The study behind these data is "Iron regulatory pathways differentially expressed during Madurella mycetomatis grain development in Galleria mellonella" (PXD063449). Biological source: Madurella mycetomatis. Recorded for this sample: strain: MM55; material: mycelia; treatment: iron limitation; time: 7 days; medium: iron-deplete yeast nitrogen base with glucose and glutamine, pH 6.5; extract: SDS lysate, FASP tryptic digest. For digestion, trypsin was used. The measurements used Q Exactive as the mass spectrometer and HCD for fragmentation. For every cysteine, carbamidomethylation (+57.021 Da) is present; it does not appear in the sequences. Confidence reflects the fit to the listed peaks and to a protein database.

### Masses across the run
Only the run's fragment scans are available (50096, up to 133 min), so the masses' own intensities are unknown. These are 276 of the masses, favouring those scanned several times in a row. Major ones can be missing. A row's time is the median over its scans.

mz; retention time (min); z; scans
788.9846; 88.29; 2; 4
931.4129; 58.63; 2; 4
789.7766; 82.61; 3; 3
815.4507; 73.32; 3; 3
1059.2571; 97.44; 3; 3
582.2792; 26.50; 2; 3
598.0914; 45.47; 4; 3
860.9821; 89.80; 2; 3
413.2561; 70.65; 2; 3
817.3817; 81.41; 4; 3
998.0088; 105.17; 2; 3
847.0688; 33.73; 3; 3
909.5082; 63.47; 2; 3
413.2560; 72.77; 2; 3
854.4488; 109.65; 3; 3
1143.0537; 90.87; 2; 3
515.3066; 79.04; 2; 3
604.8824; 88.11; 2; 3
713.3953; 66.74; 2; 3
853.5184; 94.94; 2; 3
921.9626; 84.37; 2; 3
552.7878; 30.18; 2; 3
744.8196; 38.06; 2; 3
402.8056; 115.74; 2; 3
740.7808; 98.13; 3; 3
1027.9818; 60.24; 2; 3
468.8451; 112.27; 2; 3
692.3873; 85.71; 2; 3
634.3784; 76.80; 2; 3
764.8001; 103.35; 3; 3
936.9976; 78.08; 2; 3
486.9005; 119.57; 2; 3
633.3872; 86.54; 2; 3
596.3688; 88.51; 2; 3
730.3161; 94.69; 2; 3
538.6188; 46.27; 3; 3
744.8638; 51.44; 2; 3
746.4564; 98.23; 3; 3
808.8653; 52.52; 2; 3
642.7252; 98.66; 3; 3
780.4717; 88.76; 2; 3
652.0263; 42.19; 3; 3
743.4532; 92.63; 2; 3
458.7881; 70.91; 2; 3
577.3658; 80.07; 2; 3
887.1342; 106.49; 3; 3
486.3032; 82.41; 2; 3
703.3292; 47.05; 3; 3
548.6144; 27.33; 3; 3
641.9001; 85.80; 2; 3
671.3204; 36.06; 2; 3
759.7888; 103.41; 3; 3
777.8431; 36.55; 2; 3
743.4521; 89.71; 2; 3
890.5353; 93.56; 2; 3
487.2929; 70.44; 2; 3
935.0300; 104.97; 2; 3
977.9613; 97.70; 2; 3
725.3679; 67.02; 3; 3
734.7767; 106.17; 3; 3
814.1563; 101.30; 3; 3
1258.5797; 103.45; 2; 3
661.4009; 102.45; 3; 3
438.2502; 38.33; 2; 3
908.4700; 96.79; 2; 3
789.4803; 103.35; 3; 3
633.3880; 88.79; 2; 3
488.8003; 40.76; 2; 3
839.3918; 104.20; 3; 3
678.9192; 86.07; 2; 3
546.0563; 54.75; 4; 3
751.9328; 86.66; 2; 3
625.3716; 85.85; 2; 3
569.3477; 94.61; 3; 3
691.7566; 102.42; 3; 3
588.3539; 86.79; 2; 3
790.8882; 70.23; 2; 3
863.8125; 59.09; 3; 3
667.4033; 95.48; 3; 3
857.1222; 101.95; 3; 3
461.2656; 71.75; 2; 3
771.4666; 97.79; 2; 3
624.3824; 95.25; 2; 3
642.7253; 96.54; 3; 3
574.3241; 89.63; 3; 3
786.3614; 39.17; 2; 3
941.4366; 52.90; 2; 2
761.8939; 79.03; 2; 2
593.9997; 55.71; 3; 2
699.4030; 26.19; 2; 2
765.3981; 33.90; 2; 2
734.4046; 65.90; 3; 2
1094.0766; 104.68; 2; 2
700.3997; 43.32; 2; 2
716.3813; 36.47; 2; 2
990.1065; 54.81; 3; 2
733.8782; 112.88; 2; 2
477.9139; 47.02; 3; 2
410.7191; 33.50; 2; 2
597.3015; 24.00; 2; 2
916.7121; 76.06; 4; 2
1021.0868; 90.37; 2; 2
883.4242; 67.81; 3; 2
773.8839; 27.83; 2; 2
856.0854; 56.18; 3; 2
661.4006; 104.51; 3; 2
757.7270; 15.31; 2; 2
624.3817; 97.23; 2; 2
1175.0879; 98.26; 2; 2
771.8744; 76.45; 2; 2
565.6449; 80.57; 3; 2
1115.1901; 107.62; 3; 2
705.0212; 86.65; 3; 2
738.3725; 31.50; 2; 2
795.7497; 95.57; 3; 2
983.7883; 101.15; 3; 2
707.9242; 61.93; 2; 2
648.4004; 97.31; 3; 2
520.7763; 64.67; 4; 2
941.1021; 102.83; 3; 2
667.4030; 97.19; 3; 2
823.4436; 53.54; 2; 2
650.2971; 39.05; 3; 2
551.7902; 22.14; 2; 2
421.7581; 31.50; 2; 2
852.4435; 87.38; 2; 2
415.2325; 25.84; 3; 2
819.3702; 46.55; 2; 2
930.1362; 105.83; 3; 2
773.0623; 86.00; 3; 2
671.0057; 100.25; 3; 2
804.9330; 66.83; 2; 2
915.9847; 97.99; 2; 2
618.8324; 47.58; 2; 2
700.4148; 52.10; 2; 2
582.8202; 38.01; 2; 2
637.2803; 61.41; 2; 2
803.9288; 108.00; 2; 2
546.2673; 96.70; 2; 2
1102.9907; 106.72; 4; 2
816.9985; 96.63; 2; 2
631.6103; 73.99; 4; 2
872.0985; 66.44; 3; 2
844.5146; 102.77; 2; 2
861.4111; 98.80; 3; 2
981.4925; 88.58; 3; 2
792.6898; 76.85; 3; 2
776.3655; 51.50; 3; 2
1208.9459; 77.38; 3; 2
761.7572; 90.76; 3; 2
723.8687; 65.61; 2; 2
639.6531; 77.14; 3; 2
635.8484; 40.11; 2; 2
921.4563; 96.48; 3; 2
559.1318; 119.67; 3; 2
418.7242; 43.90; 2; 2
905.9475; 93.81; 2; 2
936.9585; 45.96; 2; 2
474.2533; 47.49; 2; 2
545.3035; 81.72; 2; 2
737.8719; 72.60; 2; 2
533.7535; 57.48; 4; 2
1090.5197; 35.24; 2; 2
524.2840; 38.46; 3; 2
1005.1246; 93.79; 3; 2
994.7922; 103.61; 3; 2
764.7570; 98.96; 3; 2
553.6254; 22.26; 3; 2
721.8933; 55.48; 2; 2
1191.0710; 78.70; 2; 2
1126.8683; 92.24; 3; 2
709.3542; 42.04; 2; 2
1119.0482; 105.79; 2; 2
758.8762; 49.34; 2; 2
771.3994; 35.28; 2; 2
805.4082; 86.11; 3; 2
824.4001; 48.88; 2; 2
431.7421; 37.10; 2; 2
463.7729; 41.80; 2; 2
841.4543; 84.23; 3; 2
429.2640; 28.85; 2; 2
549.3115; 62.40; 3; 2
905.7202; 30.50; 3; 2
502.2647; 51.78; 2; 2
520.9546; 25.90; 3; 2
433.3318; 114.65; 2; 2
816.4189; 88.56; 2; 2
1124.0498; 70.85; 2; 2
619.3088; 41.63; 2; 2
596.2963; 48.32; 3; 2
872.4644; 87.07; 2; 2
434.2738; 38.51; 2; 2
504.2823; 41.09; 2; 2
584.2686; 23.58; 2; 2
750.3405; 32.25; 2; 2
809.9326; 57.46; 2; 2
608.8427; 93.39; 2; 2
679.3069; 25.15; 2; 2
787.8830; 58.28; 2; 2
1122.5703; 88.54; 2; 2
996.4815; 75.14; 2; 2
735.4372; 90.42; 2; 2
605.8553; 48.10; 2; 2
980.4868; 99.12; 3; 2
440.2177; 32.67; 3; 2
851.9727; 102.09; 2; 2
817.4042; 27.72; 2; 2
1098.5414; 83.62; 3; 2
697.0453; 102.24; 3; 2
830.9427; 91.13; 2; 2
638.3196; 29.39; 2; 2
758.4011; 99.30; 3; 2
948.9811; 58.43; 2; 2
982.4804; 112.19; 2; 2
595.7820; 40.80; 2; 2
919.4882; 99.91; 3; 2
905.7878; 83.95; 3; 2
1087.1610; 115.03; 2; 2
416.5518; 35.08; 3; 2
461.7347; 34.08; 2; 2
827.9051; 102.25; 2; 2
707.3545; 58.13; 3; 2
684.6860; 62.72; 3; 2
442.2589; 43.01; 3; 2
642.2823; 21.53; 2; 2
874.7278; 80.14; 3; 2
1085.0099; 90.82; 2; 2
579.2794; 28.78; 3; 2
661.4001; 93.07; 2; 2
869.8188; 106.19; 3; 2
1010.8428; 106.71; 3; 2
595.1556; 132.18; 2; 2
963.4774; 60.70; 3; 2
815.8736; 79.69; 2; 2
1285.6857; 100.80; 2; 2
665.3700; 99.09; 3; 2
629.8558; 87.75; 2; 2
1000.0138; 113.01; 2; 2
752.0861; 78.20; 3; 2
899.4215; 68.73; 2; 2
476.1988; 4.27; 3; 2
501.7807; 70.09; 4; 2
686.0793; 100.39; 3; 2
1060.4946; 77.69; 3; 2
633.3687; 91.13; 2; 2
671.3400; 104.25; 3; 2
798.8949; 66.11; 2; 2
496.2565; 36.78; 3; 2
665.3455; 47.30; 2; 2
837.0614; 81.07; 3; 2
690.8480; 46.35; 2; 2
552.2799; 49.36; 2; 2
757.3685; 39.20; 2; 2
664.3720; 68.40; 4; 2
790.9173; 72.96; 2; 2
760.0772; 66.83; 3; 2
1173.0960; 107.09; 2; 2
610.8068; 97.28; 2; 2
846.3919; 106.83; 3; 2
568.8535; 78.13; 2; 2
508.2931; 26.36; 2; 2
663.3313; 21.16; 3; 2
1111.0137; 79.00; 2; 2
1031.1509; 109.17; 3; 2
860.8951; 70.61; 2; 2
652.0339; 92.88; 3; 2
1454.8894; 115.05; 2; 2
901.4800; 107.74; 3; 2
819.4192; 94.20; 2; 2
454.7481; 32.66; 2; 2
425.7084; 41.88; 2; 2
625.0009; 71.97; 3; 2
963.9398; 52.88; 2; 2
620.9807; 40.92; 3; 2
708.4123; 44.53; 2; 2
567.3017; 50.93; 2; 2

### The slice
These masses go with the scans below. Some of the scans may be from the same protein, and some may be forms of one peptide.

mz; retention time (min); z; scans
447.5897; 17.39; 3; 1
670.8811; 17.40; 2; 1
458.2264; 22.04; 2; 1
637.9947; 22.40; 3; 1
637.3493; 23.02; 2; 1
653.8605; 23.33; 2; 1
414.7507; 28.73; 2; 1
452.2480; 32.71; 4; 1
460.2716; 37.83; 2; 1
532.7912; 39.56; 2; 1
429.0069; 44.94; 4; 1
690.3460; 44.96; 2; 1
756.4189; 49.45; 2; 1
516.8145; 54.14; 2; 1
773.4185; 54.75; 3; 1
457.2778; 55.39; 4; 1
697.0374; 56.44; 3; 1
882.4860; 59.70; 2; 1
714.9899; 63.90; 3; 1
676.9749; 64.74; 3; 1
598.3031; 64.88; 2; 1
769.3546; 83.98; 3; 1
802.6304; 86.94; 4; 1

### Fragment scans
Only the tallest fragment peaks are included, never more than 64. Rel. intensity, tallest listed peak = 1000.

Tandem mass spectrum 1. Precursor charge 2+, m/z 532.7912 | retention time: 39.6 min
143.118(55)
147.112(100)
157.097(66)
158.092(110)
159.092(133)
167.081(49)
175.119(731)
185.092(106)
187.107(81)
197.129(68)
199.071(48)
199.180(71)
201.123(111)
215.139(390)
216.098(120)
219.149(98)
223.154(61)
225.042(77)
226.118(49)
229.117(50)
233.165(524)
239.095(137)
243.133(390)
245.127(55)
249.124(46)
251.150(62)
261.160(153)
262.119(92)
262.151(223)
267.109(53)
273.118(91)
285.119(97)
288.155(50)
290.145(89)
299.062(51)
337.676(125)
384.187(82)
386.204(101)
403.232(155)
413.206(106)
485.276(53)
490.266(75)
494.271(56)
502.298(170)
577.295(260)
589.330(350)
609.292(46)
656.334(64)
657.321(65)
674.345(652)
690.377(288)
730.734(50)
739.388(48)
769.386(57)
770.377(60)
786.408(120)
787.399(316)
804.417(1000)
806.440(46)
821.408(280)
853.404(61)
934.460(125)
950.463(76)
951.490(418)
Proposed sequence: IFNTSVLDR
Confidence: near certain, 99%
Other contenders: none found
Interpreted peaks: 158.09 -> y1-NH3, 175.12 -> y1, 187.11 -> int SV, 201.12 -> int LD-CO, 216.10 -> int NT, 229.12 -> int LD, 233.17 -> a2, 261.16 -> b2, 262.12 -> int FN, 273.12 -> y2-NH3, 288.16 -> int TSV, 290.15 -> y2, 386.20 -> y3-NH3, 403.23 -> y3, 485.28 -> y4-NH3, 502.30 -> y4, 589.33 -> y5, 690.38 -> y6, 786.41 -> y7-H2O, 787.40 -> y7-NH3, 804.42 -> y7, 934.46 -> y8-NH3, 951.49 -> y8

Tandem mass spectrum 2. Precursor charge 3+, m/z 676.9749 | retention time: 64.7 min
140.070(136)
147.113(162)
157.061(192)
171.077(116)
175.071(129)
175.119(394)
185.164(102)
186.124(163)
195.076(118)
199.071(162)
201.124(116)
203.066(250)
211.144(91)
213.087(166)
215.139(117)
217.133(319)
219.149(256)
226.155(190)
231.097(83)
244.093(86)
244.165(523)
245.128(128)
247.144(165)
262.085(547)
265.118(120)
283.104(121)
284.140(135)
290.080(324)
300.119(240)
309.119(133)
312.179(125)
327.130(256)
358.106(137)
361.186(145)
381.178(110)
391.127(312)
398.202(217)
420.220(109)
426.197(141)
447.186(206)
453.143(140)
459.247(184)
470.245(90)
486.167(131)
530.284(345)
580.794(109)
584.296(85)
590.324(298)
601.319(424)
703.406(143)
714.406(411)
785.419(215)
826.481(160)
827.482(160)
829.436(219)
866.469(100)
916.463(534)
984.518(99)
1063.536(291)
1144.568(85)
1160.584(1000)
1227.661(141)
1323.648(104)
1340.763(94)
Proposed sequence: SDITCEYPFSDLAAFHR
Confidence: near certain, 99%
Other contenders: none found
Interpreted peaks: 175.07 -> a2, 175.12 -> y1, 203.07 -> b2, 312.18 -> y2, 391.13 -> int TCE, 447.19 -> int PFSD, 453.14 -> int CEY, 459.25 -> y3, 530.28 -> y4, 580.79 -> y10++, 584.30 -> y5-NH3, 601.32 -> y5, 714.41 -> y6, 829.44 -> y7, 916.46 -> y8, 1063.54 -> y9, 1160.58 -> y10, 1323.65 -> y11

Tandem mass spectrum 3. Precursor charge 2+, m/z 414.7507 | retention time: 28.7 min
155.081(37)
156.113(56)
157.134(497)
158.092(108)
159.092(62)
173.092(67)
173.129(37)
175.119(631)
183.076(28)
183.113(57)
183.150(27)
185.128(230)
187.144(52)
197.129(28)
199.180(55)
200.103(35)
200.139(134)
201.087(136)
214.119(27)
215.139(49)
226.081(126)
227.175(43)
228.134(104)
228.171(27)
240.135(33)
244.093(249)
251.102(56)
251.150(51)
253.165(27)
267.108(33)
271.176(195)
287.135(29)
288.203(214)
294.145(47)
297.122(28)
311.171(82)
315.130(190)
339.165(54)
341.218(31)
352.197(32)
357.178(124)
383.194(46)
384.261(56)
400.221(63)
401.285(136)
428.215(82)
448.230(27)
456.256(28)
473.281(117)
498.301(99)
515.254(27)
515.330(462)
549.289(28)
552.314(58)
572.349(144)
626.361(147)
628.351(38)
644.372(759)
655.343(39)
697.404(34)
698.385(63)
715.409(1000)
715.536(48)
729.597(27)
Proposed sequence: LAENILR
Confidence: near certain, 99%
Other contenders: none found
Interpreted peaks: 157.13 -> a2, 158.09 -> y1-NH3, 173.09 -> int AE-CO, 175.12 -> y1, 183.08 -> int AE-H2O, 185.13 -> b2, 199.18 -> int IL-CO, 200.14 -> int NI-CO, 201.09 -> int AE, 226.08 -> int EN-H2O, 227.18 -> int IL, 228.13 -> int NI, 244.09 -> int EN, 271.18 -> y2-NH3, 288.20 -> y2, 297.12 -> int AEN-H2O, 315.13 -> int AEN, 339.17 -> int ENI-H2O, 341.22 -> int NIL, 357.18 -> int ENI, 384.26 -> y3-NH3, 400.22 -> a4, 401.29 -> y3, 428.22 -> b4, 498.30 -> y4-NH3, 515.33 -> y4, 626.36 -> y5-H2O, 644.37 -> y5, 697.40 -> y6-H2O, 698.39 -> y6-NH3, 715.41 -> y6

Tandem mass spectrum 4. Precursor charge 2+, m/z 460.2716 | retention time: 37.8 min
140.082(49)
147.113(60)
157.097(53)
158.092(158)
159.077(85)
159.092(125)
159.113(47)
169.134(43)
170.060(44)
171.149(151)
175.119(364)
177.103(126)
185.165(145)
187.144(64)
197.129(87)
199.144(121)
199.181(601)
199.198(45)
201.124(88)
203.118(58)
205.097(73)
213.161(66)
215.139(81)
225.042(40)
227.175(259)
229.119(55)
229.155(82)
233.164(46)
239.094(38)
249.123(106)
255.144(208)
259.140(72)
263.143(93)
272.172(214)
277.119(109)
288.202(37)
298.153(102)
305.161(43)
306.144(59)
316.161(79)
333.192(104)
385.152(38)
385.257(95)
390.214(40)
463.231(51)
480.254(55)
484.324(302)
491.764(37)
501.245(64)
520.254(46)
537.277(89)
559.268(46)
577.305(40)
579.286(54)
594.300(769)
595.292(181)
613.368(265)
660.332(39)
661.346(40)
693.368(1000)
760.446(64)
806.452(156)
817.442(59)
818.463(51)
Proposed sequence: ILVGGFGTR
Confidence: near certain, 99%
Other contenders: none found
Interpreted peaks: 157.10 -> int VG, 158.09 -> y1-NH3, 159.08 -> int GT, 175.12 -> y1, 177.10 -> int GF-CO, 185.17 -> int LV-CO, 199.18 -> a2, 205.10 -> int GF, 213.16 -> int LV, 227.18 -> b2, 259.14 -> y2-NH3, 306.14 -> int FGT, 316.16 -> y3-NH3, 333.19 -> y3, 463.23 -> y4-NH3, 480.25 -> y4, 520.25 -> y5-NH3, 537.28 -> y5, 594.30 -> y6, 693.37 -> y7, 806.45 -> y8

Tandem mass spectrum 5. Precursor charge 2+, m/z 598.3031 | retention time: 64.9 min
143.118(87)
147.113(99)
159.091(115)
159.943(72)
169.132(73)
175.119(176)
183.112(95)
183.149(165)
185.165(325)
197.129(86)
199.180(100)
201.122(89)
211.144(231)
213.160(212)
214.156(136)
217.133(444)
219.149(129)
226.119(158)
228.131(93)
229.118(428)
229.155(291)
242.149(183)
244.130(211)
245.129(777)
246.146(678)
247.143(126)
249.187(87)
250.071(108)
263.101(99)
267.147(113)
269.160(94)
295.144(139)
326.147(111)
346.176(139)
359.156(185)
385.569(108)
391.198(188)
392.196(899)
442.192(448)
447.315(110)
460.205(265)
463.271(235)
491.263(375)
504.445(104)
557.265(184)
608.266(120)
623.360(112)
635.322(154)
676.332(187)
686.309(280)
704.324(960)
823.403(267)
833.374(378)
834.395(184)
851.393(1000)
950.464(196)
Proposed sequence: KDDTPFFVLN
Confidence: near certain, 99%
Other contenders: none found
Interpreted peaks: 185.17 -> int VL-CO, 213.16 -> int VL, 217.13 -> int PF-CO, 219.15 -> int FV-CO, 226.12 -> b2-H2O, 229.12 -> y2-NH3, 244.13 -> b2, 245.13 -> int PF, 246.15 -> y2, 247.14 -> int FV, 295.14 -> int FF, 346.18 -> int TPF, 359.16 -> b3, 392.20 -> int PFF, 442.19 -> b4-H2O, 460.21 -> b4, 491.26 -> int PFFV, 557.27 -> b5, 676.33 -> a6, 686.31 -> b6-H2O, 704.32 -> b6, 823.40 -> a7, 833.37 -> b7-H2O, 851.39 -> b7, 950.46 -> b8

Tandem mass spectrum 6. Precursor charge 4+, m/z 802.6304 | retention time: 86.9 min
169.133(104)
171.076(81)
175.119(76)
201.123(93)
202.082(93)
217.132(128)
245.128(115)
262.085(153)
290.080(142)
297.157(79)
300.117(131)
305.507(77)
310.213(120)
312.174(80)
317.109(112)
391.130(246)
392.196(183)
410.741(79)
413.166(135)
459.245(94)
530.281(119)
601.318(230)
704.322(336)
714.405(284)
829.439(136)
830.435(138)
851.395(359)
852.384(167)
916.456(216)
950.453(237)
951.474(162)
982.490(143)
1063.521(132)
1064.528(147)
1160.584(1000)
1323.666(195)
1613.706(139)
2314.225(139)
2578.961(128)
Proposed sequence: KDDTPFFVLNSDITCEYPFSDLAAFHR selected as M+2
Confidence: near certain, 98%
Other contenders: none found
Interpreted peaks: 171.08 -> b3-H2O++, 175.12 -> y1, 202.08 -> int NS, 217.13 -> int PF-CO, 245.13 -> int PF, 262.09 -> int TC, 290.08 -> int CE, 312.17 -> y2, 317.11 -> int NSD, 391.13 -> int TCE, 392.20 -> int PFF, 459.25 -> y3, 530.28 -> y4, 601.32 -> y5, 704.32 -> b6, 714.41 -> y6, 829.44 -> y7, 830.44 -> y7 13C, 851.40 -> b7, 916.46 -> y8, 950.45 -> b8, 1063.52 -> y9, 1064.53 -> y9 13C, 1160.58 -> y10, 1323.67 -> y11

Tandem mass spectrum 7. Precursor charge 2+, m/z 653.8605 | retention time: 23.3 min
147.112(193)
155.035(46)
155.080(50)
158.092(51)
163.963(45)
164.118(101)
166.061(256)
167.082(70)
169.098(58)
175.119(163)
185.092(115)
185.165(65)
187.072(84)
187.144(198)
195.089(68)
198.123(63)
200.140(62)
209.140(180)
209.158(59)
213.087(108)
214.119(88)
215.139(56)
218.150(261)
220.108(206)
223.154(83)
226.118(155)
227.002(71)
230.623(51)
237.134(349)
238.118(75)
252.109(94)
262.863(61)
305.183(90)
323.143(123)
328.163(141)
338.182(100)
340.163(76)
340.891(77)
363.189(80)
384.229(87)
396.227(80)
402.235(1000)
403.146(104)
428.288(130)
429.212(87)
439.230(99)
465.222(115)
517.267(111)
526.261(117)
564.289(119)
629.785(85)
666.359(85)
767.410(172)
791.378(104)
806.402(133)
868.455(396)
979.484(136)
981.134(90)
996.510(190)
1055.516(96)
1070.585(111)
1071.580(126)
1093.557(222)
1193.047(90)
Proposed sequence: VHGGNVLIDPSAK
Confidence: near certain, 99%
Other contenders: none found
Interpreted peaks: 147.11 -> y1, 200.14 -> y2-H2O, 209.14 -> a2, 218.15 -> y2, 237.13 -> b2, 252.11 -> int HGG, 305.18 -> y3, 328.16 -> int GGNV, 384.23 -> y4-H2O, 402.24 -> y4, 465.22 -> b5, 517.27 -> y5, 564.29 -> b6, 1070.59 -> y11, 1071.58 -> y11 13C

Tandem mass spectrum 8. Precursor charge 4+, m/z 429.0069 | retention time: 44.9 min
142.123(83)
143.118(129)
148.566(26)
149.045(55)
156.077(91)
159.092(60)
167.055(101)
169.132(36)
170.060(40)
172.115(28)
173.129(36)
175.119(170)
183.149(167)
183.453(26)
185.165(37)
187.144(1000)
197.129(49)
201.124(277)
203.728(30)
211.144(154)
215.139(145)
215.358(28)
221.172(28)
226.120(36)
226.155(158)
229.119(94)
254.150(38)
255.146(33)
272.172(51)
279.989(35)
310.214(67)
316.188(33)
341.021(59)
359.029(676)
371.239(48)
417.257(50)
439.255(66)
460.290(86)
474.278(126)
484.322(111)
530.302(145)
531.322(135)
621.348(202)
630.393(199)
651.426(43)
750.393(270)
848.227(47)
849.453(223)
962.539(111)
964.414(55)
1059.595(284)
Proposed sequence: TLTLPKPLVEFGNKR
Confidence: near certain, 99%
Other contenders: none found
Interpreted peaks: 175.12 -> y1, 183.15 -> int LP-CO, 187.14 -> a2, 197.13 -> b2-H2O, 201.12 -> int VE-CO, 211.14 -> int LP, 215.14 -> b2, 226.16 -> int PK, 229.12 -> int VE, 310.21 -> int PLV, 316.19 -> b3, 417.26 -> y3, 439.26 -> int PLVE, 474.28 -> y4, 530.30 -> y9++, 621.35 -> y5, 750.39 -> y6, 849.45 -> y7, 962.54 -> y8, 1059.60 -> y9

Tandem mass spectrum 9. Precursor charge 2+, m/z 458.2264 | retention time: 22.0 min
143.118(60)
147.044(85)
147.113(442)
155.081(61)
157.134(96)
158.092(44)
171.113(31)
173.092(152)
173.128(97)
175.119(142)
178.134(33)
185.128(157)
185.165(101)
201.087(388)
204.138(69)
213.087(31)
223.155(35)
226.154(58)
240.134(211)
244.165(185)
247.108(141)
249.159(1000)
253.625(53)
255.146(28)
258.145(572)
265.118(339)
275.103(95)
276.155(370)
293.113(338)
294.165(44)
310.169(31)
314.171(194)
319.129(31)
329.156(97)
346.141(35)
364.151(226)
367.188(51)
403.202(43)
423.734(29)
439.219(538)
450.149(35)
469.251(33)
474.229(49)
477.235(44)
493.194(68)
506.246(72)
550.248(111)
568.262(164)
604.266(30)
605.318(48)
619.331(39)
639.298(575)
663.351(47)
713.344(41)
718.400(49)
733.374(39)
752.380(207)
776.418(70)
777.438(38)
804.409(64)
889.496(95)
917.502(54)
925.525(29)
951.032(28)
Proposed sequence: YLAEYEK
Confidence: near certain, 99%
Other contenders: none found
Interpreted peaks: 147.11 -> y1, 157.13 -> int LA-CO, 173.09 -> int AE-CO, 185.13 -> int LA, 201.09 -> int AE, 249.16 -> a2, 258.15 -> y2-H2O, 265.12 -> int EY-CO, 275.10 -> int EY-H2O, 276.16 -> y2, 293.11 -> int EY, 314.17 -> int LAE, 346.14 -> int AEY-H2O, 364.15 -> int AEY, 439.22 -> y3, 477.24 -> b4, 493.19 -> int AEYE, 550.25 -> y4-H2O, 568.26 -> y4, 639.30 -> y5, 752.38 -> y6

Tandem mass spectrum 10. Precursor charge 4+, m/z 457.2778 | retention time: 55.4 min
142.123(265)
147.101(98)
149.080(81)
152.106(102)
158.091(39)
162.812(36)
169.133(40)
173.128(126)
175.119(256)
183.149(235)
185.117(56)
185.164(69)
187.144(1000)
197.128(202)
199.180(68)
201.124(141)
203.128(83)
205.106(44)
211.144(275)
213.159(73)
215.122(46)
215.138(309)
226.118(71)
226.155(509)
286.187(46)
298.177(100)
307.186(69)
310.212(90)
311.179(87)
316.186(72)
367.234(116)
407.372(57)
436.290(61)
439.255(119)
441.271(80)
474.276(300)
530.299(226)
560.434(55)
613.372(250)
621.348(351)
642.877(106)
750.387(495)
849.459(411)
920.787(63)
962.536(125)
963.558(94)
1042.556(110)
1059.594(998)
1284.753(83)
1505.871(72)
Relative to scan 8, this peptide measures about 113.08 Da heavier. The peaks in common include scan 8's y1, y4, y5, y6, y7, y8, y9 and y9++.
Proposed sequence: LTLTLPKPLVEFGNKR
Confidence: near certain, 99%
Other contenders: none found
Interpreted peaks: 158.09 -> y1-NH3, 175.12 -> y1, 183.15 -> int LP-CO, 185.16 -> int LV-CO, 187.14 -> a2, 197.13 -> b2-H2O, 211.14 -> int LP, 213.16 -> int LV, 215.14 -> b2, 226.16 -> int PK, 286.19 -> y2-NH3, 298.18 -> int TLT-H2O, 310.21 -> b3-H2O, 311.18 -> y5++, 316.19 -> int TLT, 436.29 -> int LPKP, 439.26 -> int PLVE, 474.28 -> y4, 530.30 -> y9++, 621.35 -> y5, 642.88 -> y11++, 750.39 -> y6, 849.46 -> y7, 962.54 -> y8, 1042.56 -> y9-NH3, 1059.59 -> y9, 1284.75 -> y11, 1505.87 -> b14-H2O

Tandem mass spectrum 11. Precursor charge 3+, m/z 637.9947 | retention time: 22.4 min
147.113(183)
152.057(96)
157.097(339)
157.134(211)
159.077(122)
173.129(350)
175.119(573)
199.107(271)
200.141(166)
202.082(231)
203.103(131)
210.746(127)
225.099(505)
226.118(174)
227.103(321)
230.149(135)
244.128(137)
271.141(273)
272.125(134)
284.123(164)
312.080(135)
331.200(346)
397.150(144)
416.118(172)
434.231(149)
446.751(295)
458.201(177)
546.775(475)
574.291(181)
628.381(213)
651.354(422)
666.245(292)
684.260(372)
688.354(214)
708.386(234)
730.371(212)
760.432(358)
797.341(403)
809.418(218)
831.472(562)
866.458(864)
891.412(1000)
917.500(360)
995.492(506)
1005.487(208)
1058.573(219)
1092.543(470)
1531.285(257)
Proposed sequence: SHGDEGTIVVTKVEEPSK
Confidence: very likely, 90%
Other contenders: none found
Interpreted peaks: 147.11 -> y1, 157.10 -> y3-H2O++, 225.10 -> b2, 331.20 -> y3, 397.15 -> b4, 666.25 -> b7-H2O, 684.26 -> b7, 688.35 -> y6, 797.34 -> b8, 917.50 -> y8, 995.49 -> b10

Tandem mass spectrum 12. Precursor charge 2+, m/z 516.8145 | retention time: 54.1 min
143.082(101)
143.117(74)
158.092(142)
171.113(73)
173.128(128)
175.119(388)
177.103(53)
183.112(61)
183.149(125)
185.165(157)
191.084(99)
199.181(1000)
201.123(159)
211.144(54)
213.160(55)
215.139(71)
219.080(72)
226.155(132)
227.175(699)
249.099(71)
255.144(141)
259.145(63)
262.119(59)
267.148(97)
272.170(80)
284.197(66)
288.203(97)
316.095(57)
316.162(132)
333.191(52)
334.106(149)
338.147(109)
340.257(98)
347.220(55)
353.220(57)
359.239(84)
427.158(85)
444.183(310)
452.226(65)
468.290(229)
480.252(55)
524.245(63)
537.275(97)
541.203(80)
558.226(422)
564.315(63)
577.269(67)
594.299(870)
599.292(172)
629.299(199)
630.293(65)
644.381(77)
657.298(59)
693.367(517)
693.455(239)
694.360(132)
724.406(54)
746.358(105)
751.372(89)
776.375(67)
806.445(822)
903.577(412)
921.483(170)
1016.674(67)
Compared with scan 4, the neutral mass is about 113.09 Da heavier. Shared peaks include scan 4's b2, y1, y3, y4, y5, y6, y7 and y8.
Proposed sequence: LILVGGFGTR
Confidence: near certain, 99%
Other contenders: none found
Interpreted peaks: 158.09 -> y1-NH3, 175.12 -> y1, 185.17 -> int LV-CO, 199.18 -> a2, 213.16 -> int LV, 227.18 -> b2, 259.15 -> y2-NH3, 262.12 -> int GGF, 316.16 -> y3-NH3, 333.19 -> y3, 340.26 -> b3, 480.25 -> y4, 537.28 -> y5, 577.27 -> y6-NH3, 594.30 -> y6, 693.37 -> y7, 806.45 -> y8

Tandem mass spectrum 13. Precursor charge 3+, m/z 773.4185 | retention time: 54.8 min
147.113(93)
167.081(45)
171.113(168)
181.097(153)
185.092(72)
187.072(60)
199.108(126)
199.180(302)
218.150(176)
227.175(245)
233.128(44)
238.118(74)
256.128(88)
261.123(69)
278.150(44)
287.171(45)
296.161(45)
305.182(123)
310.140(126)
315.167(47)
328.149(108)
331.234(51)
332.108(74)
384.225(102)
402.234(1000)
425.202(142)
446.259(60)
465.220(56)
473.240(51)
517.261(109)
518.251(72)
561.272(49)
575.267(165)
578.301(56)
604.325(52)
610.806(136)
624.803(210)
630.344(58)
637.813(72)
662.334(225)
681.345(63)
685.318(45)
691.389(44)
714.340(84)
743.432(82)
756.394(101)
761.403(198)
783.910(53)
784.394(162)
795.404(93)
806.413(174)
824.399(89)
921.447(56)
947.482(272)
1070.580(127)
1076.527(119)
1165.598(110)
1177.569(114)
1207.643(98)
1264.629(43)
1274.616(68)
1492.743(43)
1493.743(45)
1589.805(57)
Compared with scan 7, the neutral mass is about 1011.53 Da heavier. Recurring here: scan 7's y1, y2, y3, y4, y5 and y11.
Proposed sequence: LLTPPTEPYVHGGNVLIDPSAK
Confidence: near certain, 99%
Other contenders: none found
Interpreted peaks: 147.11 -> y1, 167.08 -> int PS-H2O, 171.11 -> int TP-CO, 181.10 -> int TP-H2O, 185.09 -> int PS, 199.11 -> int TP, 199.18 -> a2, 218.15 -> y2, 227.18 -> b2, 233.13 -> int PY-CO, 238.12 -> int PSA-H2O, 256.13 -> int PSA, 261.12 -> int PY, 278.15 -> int TPP-H2O, 287.17 -> y3-H2O, 296.16 -> int TPP, 305.18 -> y3, 310.14 -> int PTE-H2O, 328.15 -> int PTE, 384.23 -> y4-H2O, 402.23 -> y4, 425.20 -> int PPTE, 517.26 -> y5, 604.33 -> y12++, 630.34 -> y6, 685.32 -> int PPTEPY, 743.43 -> y7, 783.91 -> y15++, 947.48 -> y18++, 1070.58 -> y11, 1207.64 -> y12
Probably mixed in: ADSPTEWVSEDLAK (2+, m/z 774.36): 187.07 -> b2, 331.23 -> y3, 446.26 -> y4, 662.33 -> y6, 761.40 -> y7, 1076.53 -> y9, 1177.57 -> y10

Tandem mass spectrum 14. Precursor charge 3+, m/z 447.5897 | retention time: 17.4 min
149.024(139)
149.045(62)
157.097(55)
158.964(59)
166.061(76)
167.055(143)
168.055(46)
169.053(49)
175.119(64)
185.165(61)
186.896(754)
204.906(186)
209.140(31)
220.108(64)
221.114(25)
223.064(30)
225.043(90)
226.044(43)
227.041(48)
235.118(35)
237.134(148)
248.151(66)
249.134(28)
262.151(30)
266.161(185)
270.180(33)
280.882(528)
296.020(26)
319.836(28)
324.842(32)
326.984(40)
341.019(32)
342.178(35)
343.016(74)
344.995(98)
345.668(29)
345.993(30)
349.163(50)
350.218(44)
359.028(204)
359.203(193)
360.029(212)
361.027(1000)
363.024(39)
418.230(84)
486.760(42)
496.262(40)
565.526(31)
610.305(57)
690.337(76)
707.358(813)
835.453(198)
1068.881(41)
Proposed sequence: GVIVHKPNHPSR
Confidence: near certain, 99%
Other contenders: none found
Interpreted peaks: 157.10 -> b2, 175.12 -> y1, 262.15 -> y2, 270.18 -> b3, 342.18 -> y3-NH3, 345.67 -> y6-NH3++, 349.16 -> int PNH, 350.22 -> int IVH, 359.20 -> y3, 418.23 -> y7++, 486.76 -> y8++, 496.26 -> y4, 610.31 -> y5, 690.34 -> y6-NH3, 707.36 -> y6, 835.45 -> y7

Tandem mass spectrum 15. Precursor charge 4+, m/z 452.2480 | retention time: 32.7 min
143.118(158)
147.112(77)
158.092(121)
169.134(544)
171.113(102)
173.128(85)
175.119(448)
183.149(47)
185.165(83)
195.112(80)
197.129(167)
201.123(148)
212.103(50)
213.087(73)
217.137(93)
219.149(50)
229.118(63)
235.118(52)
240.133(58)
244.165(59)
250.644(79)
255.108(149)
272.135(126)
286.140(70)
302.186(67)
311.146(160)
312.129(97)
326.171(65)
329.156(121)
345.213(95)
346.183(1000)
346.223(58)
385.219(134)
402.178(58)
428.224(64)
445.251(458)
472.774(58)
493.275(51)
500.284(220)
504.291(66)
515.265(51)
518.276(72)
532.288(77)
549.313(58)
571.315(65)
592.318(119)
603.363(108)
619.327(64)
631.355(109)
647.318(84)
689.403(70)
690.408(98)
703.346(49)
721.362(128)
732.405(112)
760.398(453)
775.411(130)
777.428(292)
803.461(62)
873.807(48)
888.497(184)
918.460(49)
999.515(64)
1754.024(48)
Proposed sequence: IDRFVEKPVEFVGNR selected as M+1
Confidence: near certain, 99%
Other contenders: none found
Interpreted peaks: 158.09 -> y1-NH3, 169.13 -> int PV-CO, 175.12 -> y1, 197.13 -> int PV, 201.12 -> a2, 229.12 -> b2, 272.14 -> y2-NH3, 326.17 -> int PVE, 329.16 -> y3-NH3, 346.18 -> y3, 385.22 -> b3, 428.22 -> y4-NH3, 445.25 -> y4, 493.28 -> b8++, 504.29 -> a4, 515.27 -> b4-NH3, 532.29 -> b4, 592.32 -> y5, 603.36 -> a5, 631.36 -> b5, 703.35 -> y6-H2O, 721.36 -> y6, 732.41 -> a6, 760.40 -> b6, 888.50 -> b7

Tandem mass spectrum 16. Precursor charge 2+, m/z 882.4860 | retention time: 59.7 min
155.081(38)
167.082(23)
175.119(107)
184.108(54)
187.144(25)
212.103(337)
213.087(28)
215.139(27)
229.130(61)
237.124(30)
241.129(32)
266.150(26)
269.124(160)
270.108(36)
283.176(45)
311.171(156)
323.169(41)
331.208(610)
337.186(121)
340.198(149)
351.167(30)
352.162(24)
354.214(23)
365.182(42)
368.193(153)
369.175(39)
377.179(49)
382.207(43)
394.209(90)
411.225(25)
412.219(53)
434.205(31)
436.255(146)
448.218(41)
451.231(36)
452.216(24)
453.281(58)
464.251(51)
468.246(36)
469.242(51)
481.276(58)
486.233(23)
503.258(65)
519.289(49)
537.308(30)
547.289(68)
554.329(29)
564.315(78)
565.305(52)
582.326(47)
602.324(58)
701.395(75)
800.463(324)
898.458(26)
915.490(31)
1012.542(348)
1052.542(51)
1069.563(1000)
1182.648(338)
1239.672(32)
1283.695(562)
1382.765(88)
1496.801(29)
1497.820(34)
Proposed sequence: IGPNVTIGPDVVVGDGVR
Confidence: near certain, 99%
Other contenders: none found
Interpreted peaks: 155.08 -> int GP, 175.12 -> y1, 184.11 -> int PN-CO, 187.14 -> int TI-CO, 212.10 -> int PN, 213.09 -> int PD, 215.14 -> int TI, 269.12 -> int GPN, 270.11 -> int GPD, 311.17 -> int PNV, 331.21 -> y3, 354.21 -> a4, 365.18 -> b4-NH3, 368.19 -> int GPNV, 369.18 -> int GPDV, 382.21 -> b4, 411.23 -> int PDVV, 412.22 -> int PNVT, 453.28 -> a5, 464.25 -> b5-NH3, 481.28 -> b5, 486.23 -> y5-NH3, 503.26 -> y5, 554.33 -> a6, 564.32 -> b6-H2O, 582.33 -> b6, 602.32 -> y6, 701.40 -> y7, 800.46 -> y8, 898.46 -> y9-NH3, 915.49 -> y9, 1012.54 -> y10, 1052.54 -> y11-NH3, 1069.56 -> y11, 1182.65 -> y12, 1283.70 -> y13, 1382.77 -> y14, 1496.80 -> y15

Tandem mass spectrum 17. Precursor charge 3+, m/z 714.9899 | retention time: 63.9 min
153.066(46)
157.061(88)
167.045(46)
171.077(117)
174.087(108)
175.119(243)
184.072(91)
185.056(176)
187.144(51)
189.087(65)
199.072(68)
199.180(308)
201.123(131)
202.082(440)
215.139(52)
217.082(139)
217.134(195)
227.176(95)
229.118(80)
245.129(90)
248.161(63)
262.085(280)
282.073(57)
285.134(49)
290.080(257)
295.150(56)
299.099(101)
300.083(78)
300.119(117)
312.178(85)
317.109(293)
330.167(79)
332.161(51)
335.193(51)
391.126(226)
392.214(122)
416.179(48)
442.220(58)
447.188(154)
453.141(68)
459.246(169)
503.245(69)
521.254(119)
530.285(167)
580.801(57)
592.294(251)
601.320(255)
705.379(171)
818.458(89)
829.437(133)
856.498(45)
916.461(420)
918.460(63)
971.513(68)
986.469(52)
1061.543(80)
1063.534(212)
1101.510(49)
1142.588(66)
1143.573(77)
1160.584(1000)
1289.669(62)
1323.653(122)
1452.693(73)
Compared with scan 2, the neutral mass is about 114.04 Da heavier. The peaks in common include that scan's y4, y5, y7, y8, y9, y10, y10++ and y11. Moved by the same mass: that scan's b2 to 317.11 (b3 here).
Proposed sequence: NSDITCEYPFSDLAAFHR
Confidence: near certain, 99%
Other contenders: none found
Interpreted peaks: 174.09 -> a2, 175.12 -> y1, 184.07 -> b2-H2O, 185.06 -> b2-NH3, 187.14 -> int IT-CO, 201.12 -> int DI-CO, 202.08 -> b2, 215.14 -> int IT, 217.13 -> int PF-CO, 229.12 -> int DI, 245.13 -> int PF, 262.09 -> int TC, 285.13 -> int FH, 290.08 -> int CE, 295.15 -> y2-NH3, 299.10 -> b3-H2O, 300.08 -> b3-NH3, 312.18 -> y2, 317.11 -> b3, 330.17 -> int DIT, 332.16 -> int PFS, 391.13 -> int TCE, 442.22 -> y3-NH3, 447.19 -> int PFSD, 453.14 -> int CEY, 459.25 -> y3, 530.29 -> y4, 580.80 -> y10++, 601.32 -> y5, 829.44 -> y7, 916.46 -> y8, 1063.53 -> y9, 1160.58 -> y10, 1323.65 -> y11, 1452.69 -> y12

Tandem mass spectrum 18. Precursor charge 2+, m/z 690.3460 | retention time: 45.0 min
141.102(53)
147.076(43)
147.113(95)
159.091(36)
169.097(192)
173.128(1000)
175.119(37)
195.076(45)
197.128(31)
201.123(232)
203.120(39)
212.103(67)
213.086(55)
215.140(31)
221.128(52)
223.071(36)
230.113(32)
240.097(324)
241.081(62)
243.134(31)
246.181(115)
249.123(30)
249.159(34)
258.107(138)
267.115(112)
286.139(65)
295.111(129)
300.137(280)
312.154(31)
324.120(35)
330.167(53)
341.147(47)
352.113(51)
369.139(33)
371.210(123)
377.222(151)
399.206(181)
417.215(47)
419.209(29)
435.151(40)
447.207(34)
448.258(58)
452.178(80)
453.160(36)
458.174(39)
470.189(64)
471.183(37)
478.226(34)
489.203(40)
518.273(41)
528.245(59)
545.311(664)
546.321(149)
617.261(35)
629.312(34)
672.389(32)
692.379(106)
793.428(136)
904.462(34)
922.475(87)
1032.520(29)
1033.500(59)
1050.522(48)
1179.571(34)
Proposed sequence: SIEQETFPAMVK
Confidence: near certain, 99%
Other contenders: none found
Interpreted peaks: 141.10 -> int PA-CO, 147.11 -> y1, 169.10 -> int PA, 173.13 -> a2, 201.12 -> b2, 215.14 -> int IE-CO, 221.13 -> int TF-CO, 230.11 -> int EQ-CO, 240.10 -> int EQ-H2O, 243.13 -> int IE, 246.18 -> y2, 249.12 -> int TF, 258.11 -> int EQ, 300.14 -> int PAM, 312.15 -> b3-H2O, 330.17 -> b3, 377.22 -> y3, 399.21 -> int PAMV, 417.22 -> int TFPA, 447.21 -> int FPAM, 448.26 -> y4, 545.31 -> y5, 692.38 -> y6, 793.43 -> y7, 904.46 -> y8-H2O, 922.48 -> y8, 1032.52 -> y9-H2O, 1033.50 -> y9-NH3, 1050.52 -> y9, 1179.57 -> y10

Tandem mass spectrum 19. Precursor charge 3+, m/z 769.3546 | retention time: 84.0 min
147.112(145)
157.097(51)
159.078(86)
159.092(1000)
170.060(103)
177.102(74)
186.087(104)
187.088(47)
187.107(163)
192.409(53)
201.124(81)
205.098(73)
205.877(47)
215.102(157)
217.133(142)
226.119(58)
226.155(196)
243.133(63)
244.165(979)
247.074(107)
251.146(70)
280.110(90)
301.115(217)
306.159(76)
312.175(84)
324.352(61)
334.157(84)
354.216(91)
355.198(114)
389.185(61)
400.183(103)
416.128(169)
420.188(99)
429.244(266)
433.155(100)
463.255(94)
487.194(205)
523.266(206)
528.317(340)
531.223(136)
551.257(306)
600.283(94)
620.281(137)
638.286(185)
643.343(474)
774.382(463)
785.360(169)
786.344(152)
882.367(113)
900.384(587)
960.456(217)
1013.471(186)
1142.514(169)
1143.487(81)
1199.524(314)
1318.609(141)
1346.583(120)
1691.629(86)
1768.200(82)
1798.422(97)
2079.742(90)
Proposed sequence: DGQLHSFDLEGFWMDVGQPK
Confidence: near certain, 99%
Other contenders: none found
Interpreted peaks: 147.11 -> y1, 157.10 -> int VG, 159.09 -> Imm-W, 177.10 -> int GF-CO, 186.09 -> int GQ, 187.11 -> int DV-CO, 205.10 -> int GF, 215.10 -> int DV, 226.12 -> int QP, 226.16 -> y2-H2O, 243.13 -> int LE, 244.17 -> y2, 247.07 -> int MD, 301.12 -> b3, 306.16 -> int FW-CO, 334.16 -> int FW, 354.22 -> y3-H2O, 355.20 -> y3-NH3, 400.18 -> int DVGQ, 429.24 -> y4, 433.16 -> int WMD, 487.19 -> int HSFD, 523.27 -> a5, 528.32 -> y5, 551.26 -> b5, 620.28 -> b6-H2O, 638.29 -> b6, 643.34 -> y6, 774.38 -> y7, 785.36 -> b7, 882.37 -> b8-H2O, 900.38 -> b8, 960.46 -> y8, 1013.47 -> b9, 1142.51 -> b10, 1199.52 -> b11, 1318.61 -> a12, 1346.58 -> b12

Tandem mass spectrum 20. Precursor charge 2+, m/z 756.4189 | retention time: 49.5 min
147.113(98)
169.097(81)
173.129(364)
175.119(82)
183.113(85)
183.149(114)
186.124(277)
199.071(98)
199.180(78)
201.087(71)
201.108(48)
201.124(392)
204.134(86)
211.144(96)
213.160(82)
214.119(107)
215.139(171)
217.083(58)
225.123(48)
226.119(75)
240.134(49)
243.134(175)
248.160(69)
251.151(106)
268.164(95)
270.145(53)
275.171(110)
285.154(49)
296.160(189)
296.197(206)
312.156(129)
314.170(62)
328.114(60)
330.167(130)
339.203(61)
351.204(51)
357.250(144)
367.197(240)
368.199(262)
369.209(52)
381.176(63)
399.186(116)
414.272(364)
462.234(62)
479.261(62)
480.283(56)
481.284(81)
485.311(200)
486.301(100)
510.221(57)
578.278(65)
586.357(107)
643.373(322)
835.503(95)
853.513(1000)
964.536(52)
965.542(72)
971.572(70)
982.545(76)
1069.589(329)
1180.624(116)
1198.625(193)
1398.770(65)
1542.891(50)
Proposed sequence: ISIESEPLGTAGPLK
Confidence: near certain, 99%
Other contenders: none found
Interpreted peaks: 147.11 -> y1, 173.13 -> a2, 183.11 -> b2-H2O, 183.15 -> int PL-CO, 199.07 -> int ES-H2O, 201.12 -> b2, 211.14 -> int PL, 215.14 -> int IE-CO, 217.08 -> int ES, 225.12 -> int IE-H2O, 226.12 -> int AGP, 243.13 -> int IE, 268.16 -> int PLG, 296.20 -> b3-H2O, 312.16 -> int SIE-H2O, 330.17 -> int SIE, 339.20 -> int AGPL, 357.25 -> y3, 414.27 -> y4, 485.31 -> y5, 586.36 -> y6, 643.37 -> y7, 835.50 -> y9-H2O, 853.51 -> y9, 964.54 -> y10-H2O, 965.54 -> y10-NH3, 982.55 -> y10, 1069.59 -> y11, 1180.62 -> y12-H2O, 1198.63 -> y12

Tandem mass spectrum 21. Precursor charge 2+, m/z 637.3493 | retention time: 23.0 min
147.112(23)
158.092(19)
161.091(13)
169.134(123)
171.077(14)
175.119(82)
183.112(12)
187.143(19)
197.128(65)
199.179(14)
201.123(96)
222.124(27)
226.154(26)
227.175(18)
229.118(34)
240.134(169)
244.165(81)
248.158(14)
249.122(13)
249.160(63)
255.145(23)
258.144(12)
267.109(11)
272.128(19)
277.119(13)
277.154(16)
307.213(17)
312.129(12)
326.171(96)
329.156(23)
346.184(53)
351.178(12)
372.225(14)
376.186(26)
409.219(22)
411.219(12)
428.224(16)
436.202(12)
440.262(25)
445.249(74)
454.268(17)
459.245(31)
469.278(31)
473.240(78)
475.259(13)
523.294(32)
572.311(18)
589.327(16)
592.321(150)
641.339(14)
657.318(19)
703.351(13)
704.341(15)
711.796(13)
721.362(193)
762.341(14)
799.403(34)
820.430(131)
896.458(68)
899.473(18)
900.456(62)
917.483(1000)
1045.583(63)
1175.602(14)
Proposed sequence: VEKPVEFVGNR
Confidence: near certain, 99%
Other contenders: none found
Interpreted peaks: 158.09 -> y1-NH3, 169.13 -> int PV-CO, 175.12 -> y1, 197.13 -> int PV, 201.12 -> a2, 226.15 -> int KP, 229.12 -> b2, 240.13 -> int EK-H2O, 249.12 -> int EF-CO, 258.14 -> int EK, 277.12 -> int EF, 326.17 -> int PVE, 329.16 -> y3-NH3, 346.18 -> y3, 376.19 -> int VEF, 428.22 -> y4-NH3, 445.25 -> y4, 454.27 -> b4, 459.25 -> y8++, 473.24 -> int PVEF, 475.26 -> int VEFV, 523.29 -> y9++, 572.31 -> int PVEFV, 592.32 -> y5, 703.35 -> y6-H2O, 704.34 -> y6-NH3, 721.36 -> y6, 820.43 -> y7, 899.47 -> y8-H2O, 900.46 -> y8-NH3, 917.48 -> y8, 1045.58 -> y9

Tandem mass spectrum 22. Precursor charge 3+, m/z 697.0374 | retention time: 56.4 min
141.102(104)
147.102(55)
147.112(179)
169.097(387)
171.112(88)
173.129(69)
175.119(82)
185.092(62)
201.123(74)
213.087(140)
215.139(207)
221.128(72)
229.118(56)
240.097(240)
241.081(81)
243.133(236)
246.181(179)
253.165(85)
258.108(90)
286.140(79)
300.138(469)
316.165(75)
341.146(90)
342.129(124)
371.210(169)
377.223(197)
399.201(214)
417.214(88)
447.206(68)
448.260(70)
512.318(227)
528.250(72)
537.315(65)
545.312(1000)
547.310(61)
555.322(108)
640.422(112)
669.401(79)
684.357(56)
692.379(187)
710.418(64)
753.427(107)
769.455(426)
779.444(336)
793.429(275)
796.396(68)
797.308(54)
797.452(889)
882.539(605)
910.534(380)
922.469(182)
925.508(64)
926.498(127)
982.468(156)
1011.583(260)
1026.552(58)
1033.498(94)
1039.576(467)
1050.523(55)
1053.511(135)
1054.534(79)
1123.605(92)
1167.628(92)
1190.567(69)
Against scan 18, the neutral mass is about 709.41 Da heavier. Recurring here: scan 18's y2, y3, y4, y5, y6, y7, y8 and y9. Moved by the same mass: scan 18's b2 to 910.53 (b8 here), b3 to 1039.58 (b9 here).
Proposed sequence: IELRPTSIEQETFPAMVK
Confidence: near certain, 99%
Other contenders: none found
Interpreted peaks: 141.10 -> int PA-CO, 147.11 -> y1, 169.10 -> int PA, 173.13 -> int SI-CO, 201.12 -> int SI, 215.14 -> a2, 240.10 -> int EQ-H2O, 243.13 -> b2, 246.18 -> y2, 258.11 -> int EQ, 300.14 -> int PAM, 316.17 -> int FPA, 377.22 -> y3, 417.21 -> int TFPA, 447.21 -> int FPAM, 448.26 -> y4, 512.32 -> b4, 545.31 -> y5, 692.38 -> y6, 710.42 -> b6, 769.46 -> a7, 779.44 -> b7-H2O, 793.43 -> y7, 797.45 -> b7, 882.54 -> a8, 910.53 -> b8, 922.47 -> y8, 1011.58 -> a9, 1033.50 -> y9-NH3, 1039.58 -> b9, 1050.52 -> y9, 1167.63 -> b10
Probably mixed in: LDGYVFTTHAWVQSYGSR (3+, m/z 696.34): 175.12 -> y1, 229.12 -> b2, 286.14 -> b3, 796.40 -> y7, 982.47 -> y8, 1053.51 -> y9, 1190.57 -> y10

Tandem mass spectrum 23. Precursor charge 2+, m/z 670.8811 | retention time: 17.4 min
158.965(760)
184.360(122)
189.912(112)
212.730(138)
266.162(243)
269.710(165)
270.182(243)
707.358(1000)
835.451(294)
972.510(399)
Same neutral mass as scan 14, at another charge and at about the same time. Recurring here: scan 14's b3, y6 and y7.
Proposed sequence: GVIVHKPNHPSR
Confidence: very likely, 90%
Other contenders: none found
Interpreted peaks: 266.16 -> int HK, 270.18 -> b3, 707.36 -> y6, 835.45 -> y7, 972.51 -> y8

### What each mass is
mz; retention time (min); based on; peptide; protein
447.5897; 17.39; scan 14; GVIVHKPNHPSR; Mannose-1-phosphate guanyltransferase (A0A175WDH5)
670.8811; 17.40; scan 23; GVIVHKPNHPSR; Mannose-1-phosphate guanyltransferase (A0A175WDH5)
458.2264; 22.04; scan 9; YLAEYEK; Mannose-1-phosphate guanyltransferase (A0A175WDH5)
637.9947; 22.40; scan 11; SHGDEGTIVVTKVEEPSK; Mannose-1-phosphate guanyltransferase (A0A175WDH5)
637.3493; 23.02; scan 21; VEKPVEFVGNR; Mannose-1-phosphate guanyltransferase (A0A175WDH5)
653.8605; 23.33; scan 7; VHGGNVLIDPSAK; Mannose-1-phosphate guanyltransferase (A0A175WDH5)
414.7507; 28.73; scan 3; LAENILR; Mannose-1-phosphate guanyltransferase (A0A175WDH5)
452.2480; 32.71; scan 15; IDRFVEKPVEFVGNR selected as M+1; Mannose-1-phosphate guanyltransferase (A0A175WDH5)
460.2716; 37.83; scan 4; ILVGGFGTR; Mannose-1-phosphate guanyltransferase (A0A175WDH5)
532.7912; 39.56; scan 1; IFNTSVLDR; Mannose-1-phosphate guanyltransferase (A0A175WDH5)
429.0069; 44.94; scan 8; TLTLPKPLVEFGNKR; Mannose-1-phosphate guanyltransferase (A0A175WDH5)
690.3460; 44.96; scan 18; SIEQETFPAMVK; Mannose-1-phosphate guanyltransferase (A0A175WDH5)
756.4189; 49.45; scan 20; ISIESEPLGTAGPLK; Mannose-1-phosphate guanyltransferase (A0A175WDH5)
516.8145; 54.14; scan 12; LILVGGFGTR; Mannose-1-phosphate guanyltransferase (A0A175WDH5)
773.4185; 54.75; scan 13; LLTPPTEPYVHGGNVLIDPSAK; Mannose-1-phosphate guanyltransferase (A0A175WDH5)
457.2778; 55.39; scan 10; LTLTLPKPLVEFGNKR; Mannose-1-phosphate guanyltransferase (A0A175WDH5)
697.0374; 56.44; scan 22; IELRPTSIEQETFPAMVK; Mannose-1-phosphate guanyltransferase (A0A175WDH5)
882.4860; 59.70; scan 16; IGPNVTIGPDVVVGDGVR; Mannose-1-phosphate guanyltransferase (A0A175WDH5)
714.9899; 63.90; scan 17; NSDITCEYPFSDLAAFHR; Mannose-1-phosphate guanyltransferase (A0A175WDH5)
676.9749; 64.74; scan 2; SDITCEYPFSDLAAFHR; Mannose-1-phosphate guanyltransferase (A0A175WDH5)
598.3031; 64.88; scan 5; KDDTPFFVLN; Mannose-1-phosphate guanyltransferase (A0A175WDH5)
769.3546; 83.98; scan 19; DGQLHSFDLEGFWMDVGQPK; Mannose-1-phosphate guanyltransferase (A0A175WDH5)
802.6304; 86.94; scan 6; KDDTPFFVLNSDITCEYPFSDLAAFHR selected as M+2; Mannose-1-phosphate guanyltransferase (A0A175WDH5)

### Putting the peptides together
- Scans 1, 2, 3, 4, 5, 6, 7, 8, 9, 10, 11, 12, 13, 14, 15, 16, 17, 18, 19, 20, 21, 22 and 23: 22 peptides of Mannose-1-phosphate guanyltransferase (MMYC01_202728, A0A175WDH5). These scans cover residues 4-13, 17-32, 63-69, 77-143, 145-171, 178-224, 244-265 and 272-289 of its 364 residues.